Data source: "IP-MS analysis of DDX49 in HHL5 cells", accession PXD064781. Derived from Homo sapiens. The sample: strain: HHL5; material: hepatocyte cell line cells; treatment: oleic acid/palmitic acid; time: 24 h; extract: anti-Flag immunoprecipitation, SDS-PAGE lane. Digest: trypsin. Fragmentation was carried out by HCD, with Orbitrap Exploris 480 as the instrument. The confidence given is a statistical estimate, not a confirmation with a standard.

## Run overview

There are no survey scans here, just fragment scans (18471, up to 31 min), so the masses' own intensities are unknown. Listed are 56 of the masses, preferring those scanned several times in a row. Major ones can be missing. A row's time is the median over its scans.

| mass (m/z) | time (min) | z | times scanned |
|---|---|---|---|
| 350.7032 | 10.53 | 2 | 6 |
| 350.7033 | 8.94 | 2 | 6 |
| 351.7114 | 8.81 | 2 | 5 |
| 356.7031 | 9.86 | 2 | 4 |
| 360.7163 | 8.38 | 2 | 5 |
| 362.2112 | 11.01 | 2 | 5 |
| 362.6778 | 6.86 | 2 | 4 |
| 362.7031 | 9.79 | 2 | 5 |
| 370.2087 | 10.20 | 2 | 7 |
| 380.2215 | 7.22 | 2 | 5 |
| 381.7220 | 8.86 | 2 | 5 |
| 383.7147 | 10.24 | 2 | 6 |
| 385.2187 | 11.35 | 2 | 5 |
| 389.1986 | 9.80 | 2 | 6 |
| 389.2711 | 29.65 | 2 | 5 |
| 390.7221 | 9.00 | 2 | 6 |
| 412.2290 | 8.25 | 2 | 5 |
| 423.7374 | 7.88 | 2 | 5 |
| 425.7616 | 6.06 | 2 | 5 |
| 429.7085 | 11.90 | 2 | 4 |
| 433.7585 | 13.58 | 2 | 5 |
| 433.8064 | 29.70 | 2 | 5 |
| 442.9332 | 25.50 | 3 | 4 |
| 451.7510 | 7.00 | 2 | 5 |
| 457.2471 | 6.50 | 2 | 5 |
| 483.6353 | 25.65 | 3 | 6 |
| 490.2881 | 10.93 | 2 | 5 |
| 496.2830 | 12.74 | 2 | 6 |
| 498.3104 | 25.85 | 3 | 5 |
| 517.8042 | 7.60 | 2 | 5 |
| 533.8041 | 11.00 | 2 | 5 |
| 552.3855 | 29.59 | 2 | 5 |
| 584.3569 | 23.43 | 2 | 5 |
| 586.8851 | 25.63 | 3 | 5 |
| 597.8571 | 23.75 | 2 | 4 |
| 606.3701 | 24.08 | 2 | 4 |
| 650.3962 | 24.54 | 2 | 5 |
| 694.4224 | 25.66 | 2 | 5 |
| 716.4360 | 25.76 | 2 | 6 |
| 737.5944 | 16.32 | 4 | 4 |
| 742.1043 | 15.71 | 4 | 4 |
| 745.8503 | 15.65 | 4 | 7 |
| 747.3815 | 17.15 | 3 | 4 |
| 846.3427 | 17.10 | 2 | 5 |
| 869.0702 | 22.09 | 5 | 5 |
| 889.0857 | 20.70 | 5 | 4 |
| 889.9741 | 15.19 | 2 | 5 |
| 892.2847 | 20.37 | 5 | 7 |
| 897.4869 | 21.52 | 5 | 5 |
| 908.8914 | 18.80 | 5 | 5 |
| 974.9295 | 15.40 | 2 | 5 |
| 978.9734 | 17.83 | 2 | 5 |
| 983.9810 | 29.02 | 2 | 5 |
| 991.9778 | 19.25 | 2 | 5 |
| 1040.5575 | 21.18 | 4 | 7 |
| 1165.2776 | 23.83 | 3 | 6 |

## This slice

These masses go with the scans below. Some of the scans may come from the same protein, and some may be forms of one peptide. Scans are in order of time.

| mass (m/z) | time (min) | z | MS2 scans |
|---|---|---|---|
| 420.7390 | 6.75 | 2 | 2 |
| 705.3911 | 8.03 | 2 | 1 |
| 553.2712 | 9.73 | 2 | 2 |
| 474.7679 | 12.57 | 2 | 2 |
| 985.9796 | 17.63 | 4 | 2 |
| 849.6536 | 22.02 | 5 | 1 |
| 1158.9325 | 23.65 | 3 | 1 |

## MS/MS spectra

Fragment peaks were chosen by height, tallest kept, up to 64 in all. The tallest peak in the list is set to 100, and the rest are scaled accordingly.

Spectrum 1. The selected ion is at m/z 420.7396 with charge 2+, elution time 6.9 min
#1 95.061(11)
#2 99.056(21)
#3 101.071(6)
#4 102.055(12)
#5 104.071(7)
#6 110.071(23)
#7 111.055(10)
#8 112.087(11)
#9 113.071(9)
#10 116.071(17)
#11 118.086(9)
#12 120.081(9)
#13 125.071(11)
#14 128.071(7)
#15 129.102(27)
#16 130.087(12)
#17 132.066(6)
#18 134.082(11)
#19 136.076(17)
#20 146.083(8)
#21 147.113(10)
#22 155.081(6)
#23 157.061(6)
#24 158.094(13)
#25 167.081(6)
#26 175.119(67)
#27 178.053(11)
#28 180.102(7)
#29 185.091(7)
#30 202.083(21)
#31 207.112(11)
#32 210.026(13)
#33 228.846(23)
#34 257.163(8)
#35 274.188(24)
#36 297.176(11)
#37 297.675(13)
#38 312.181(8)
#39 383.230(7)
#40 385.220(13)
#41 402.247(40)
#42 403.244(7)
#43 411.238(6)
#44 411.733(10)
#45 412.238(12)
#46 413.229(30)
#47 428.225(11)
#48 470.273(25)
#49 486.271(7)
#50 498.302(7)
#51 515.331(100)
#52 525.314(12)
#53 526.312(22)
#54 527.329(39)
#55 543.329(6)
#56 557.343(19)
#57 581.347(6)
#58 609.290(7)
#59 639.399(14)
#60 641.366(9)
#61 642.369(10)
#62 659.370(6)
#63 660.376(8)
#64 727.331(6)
Top candidate: SNLITHR (strong)
From: Isoform 2 of DNA-binding protein REPIN1 (REPIN1, Q9BWE0-4) (or a close relative)
Peak labels:
- 175.119: y1 +R
- 312.181: y2 +H
- 413.229: y3 +T
- 526.312: y4 +I
- 639.399: y5 +L
- 202.083: b2 +SN
- 158.094: y1-NH3
- 411.733: prec-H2O++
- 110.071: immonium H
- 112.087: immonium R-NH3

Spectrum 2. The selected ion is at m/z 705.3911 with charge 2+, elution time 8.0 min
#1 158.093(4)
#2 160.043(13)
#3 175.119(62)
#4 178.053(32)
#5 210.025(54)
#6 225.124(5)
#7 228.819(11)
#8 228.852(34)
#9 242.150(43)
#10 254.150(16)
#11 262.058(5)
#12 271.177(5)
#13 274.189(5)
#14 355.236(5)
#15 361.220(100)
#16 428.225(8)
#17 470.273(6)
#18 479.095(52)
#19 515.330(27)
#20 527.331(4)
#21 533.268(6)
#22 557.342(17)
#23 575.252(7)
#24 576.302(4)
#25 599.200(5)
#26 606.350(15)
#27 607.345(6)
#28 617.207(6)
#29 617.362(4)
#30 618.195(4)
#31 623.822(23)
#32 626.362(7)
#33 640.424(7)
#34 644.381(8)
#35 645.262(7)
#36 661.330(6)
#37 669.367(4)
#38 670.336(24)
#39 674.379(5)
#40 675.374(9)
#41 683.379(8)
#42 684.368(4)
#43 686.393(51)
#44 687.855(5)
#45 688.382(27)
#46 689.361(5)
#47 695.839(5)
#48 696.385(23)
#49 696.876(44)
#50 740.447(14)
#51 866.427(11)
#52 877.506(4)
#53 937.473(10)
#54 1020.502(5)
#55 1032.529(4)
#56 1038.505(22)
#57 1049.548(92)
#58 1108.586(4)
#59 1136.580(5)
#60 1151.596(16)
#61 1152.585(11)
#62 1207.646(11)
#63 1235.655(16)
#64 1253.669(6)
Top candidate: LQITAGRHGDSVR (strong)
From: Keratin, type II cytoskeletal 1 (KRT1, P04264) (or a close relative), a common contaminant
Peak labels:
- 175.119: y1 +R
- 274.189: y2 +V
- 361.220: y3 +S
- 533.268: y5 +GD
- 670.336: y6 +H
- 242.150: b2 +LQ
- 355.236: b3 +I
- 740.447: b7
- 877.506: b8 +H
- 1049.548: b10 +GD
- 1136.580: b11 +S
- 1235.655: b12 +V
- 158.093: y1-NH3
- 866.427: y8-NH3
- 937.473: y9-NH3
- 1038.505: y10-NH3
- 1151.596: y11-NH3
- 576.302: y11-NH3++
- 225.124: b2-NH3
- 1032.529: b10-NH3
- 1108.586: a11
- 696.385: prec-H2O++
- 696.876: prec-NH3++

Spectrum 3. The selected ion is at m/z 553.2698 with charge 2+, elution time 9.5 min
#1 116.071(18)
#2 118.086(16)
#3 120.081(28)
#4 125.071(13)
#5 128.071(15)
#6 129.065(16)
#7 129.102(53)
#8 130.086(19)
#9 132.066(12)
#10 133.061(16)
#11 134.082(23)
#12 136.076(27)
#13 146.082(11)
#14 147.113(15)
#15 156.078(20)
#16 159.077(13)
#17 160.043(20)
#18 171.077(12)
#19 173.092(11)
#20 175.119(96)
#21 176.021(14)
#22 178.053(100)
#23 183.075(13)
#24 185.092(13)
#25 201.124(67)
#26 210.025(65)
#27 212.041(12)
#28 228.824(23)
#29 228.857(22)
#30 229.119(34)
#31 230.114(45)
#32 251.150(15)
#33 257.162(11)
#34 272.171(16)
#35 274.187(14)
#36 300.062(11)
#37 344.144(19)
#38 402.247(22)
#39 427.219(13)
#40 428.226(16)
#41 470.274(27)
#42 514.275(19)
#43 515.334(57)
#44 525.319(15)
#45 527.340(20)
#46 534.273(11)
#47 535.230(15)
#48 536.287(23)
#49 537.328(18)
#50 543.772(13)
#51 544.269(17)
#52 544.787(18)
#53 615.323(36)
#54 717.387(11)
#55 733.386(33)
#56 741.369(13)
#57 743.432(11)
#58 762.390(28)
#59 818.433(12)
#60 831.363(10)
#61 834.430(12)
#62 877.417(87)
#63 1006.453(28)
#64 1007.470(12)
Top candidate: VEDFTQNPR (very strong)
From: Probable ATP-dependent RNA helicase DHX37 (DHX37, Q8IY37)
Peak labels:
- 175.119: y1 +R
- 272.171: y2 +P
- 514.275: y4 +QN
- 615.323: y5 +T
- 762.390: y6 +F
- 877.417: y7 +D
- 1006.453: y8 +E
- 229.119: b2 +VE
- 344.144: b3 +D
- 201.124: a2
- 544.269: prec-H2O++
- 120.081: immonium F

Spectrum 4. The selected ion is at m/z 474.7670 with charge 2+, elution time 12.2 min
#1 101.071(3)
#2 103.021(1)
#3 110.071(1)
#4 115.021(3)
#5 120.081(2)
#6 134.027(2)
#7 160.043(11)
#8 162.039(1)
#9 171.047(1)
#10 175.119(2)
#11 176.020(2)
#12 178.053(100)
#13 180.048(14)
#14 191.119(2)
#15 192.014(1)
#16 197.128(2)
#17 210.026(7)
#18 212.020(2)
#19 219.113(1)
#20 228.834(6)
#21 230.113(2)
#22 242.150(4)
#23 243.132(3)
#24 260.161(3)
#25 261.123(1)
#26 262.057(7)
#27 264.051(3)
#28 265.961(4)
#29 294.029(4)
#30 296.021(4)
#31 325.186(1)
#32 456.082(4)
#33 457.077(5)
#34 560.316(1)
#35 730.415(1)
Top candidate: AFAVQSAVR (strong)
From: Ribosome biogenesis protein BMS1 homolog (BMS1, Q14692)
Peak labels:
- 175.119: y1 +R
- 560.316: y5
- 730.415: y7 +AV
- 219.113: b2 +AF
- 191.119: a2
- 101.071: immonium Q
- 120.081: immonium F

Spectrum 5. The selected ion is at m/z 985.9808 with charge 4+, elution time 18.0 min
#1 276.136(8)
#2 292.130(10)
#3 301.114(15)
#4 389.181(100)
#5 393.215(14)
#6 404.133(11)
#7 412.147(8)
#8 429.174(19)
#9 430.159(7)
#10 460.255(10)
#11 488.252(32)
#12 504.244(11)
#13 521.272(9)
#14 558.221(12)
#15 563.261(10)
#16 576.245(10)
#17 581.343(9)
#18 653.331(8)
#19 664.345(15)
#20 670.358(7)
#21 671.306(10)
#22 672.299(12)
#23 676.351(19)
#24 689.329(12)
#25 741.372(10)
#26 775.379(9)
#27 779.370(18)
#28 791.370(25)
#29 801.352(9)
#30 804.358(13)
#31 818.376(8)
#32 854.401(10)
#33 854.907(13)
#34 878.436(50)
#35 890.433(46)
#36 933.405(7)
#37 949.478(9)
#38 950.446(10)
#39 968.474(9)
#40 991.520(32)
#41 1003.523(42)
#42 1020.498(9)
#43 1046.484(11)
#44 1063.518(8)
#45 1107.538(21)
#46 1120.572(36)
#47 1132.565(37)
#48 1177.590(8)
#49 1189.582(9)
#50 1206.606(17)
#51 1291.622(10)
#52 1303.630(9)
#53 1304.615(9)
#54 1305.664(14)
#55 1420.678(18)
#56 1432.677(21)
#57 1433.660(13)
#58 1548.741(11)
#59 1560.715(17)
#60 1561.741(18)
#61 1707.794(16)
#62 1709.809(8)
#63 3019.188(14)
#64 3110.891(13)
Top candidate: VTLFSDSKPLGSEDIDNQGLMMPKEEKQM(+15.99)DLNTGR selected as M+1 (weak)
From: Ribosome biogenesis protein BMS1 homolog (BMS1, Q14692), if the peptide is right
Peak labels:
- 950.446: y8
- 1561.741: y13
- 488.252: b9++
- 804.358: y7-H2O
- 933.405: y8-NH3
- 1189.582: y10-H2O

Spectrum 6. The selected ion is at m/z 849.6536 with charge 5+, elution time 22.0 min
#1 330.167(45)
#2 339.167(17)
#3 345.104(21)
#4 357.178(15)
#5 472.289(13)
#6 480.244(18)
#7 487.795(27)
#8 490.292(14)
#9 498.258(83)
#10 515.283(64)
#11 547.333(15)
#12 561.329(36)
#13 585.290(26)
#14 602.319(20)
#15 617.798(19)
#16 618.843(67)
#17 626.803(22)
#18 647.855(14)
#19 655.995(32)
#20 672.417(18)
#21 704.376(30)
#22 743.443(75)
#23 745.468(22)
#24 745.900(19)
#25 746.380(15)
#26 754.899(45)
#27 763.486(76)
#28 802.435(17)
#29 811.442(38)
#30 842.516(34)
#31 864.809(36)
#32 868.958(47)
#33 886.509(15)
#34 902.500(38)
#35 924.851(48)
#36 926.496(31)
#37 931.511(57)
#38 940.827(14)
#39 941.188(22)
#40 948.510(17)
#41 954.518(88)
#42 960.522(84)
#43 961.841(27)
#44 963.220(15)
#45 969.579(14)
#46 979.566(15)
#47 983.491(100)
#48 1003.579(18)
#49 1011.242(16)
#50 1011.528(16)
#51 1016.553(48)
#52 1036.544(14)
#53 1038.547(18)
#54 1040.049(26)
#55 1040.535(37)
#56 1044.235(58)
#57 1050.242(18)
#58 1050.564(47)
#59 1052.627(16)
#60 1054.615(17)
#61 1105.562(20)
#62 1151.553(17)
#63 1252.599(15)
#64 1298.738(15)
Top candidate: not identified

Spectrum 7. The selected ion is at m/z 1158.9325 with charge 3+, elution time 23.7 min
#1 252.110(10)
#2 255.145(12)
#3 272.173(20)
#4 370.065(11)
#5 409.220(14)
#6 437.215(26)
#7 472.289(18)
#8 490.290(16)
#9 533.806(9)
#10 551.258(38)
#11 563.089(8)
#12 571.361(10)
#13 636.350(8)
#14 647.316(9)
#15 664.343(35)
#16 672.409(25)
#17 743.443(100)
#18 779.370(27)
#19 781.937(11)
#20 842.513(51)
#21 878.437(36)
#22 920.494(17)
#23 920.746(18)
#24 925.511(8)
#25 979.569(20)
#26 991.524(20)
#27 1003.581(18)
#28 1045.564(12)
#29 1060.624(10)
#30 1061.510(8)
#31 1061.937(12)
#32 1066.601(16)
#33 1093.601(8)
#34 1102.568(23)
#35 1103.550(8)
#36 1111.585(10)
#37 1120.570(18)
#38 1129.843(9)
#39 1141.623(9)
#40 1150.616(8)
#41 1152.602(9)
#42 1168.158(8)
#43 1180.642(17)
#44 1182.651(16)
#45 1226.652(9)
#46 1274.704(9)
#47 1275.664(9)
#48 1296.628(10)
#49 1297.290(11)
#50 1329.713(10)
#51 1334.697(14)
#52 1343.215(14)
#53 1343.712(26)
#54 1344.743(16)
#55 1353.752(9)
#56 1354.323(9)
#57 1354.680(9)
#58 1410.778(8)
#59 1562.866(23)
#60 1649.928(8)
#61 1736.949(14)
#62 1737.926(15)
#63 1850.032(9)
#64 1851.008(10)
Top candidate: GAGSYTIMVLFADQATPTSPIRVKVEPSHDASK selected as M+1 (weak)
From: Filamin-A (FLNA, P21333), if the peptide is right
Peak labels:
- 1562.866: y14
- 781.937: y14++
- 1649.928: y15 +S
- 1334.697: y12-H2O
- 1152.602: prec-H2O+++

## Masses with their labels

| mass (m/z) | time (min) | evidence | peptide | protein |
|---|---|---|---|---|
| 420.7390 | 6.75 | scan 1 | SNLITHR | REPIN1 (or a close relative) |
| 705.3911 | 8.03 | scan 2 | LQITAGRHGDSVR | KRT1 (or a close relative), a contaminant |
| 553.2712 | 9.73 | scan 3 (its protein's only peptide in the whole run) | VEDFTQNPR | DHX37 (rests on one peptide) |
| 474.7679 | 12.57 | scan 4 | AFAVQSAVR | BMS1 |
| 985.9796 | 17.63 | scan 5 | VTLFSDSKPLGSEDIDNQGLMMPKEEKQM(+15.99)DLNTGR selected as M+1 (only a guess) | BMS1, if the peptide is right |
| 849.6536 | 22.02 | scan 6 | unknown | - |
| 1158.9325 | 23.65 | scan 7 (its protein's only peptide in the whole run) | GAGSYTIMVLFADQATPTSPIRVKVEPSHDASK selected as M+1 (uncertain) | FLNA, if the peptide is right (rests on one peptide) |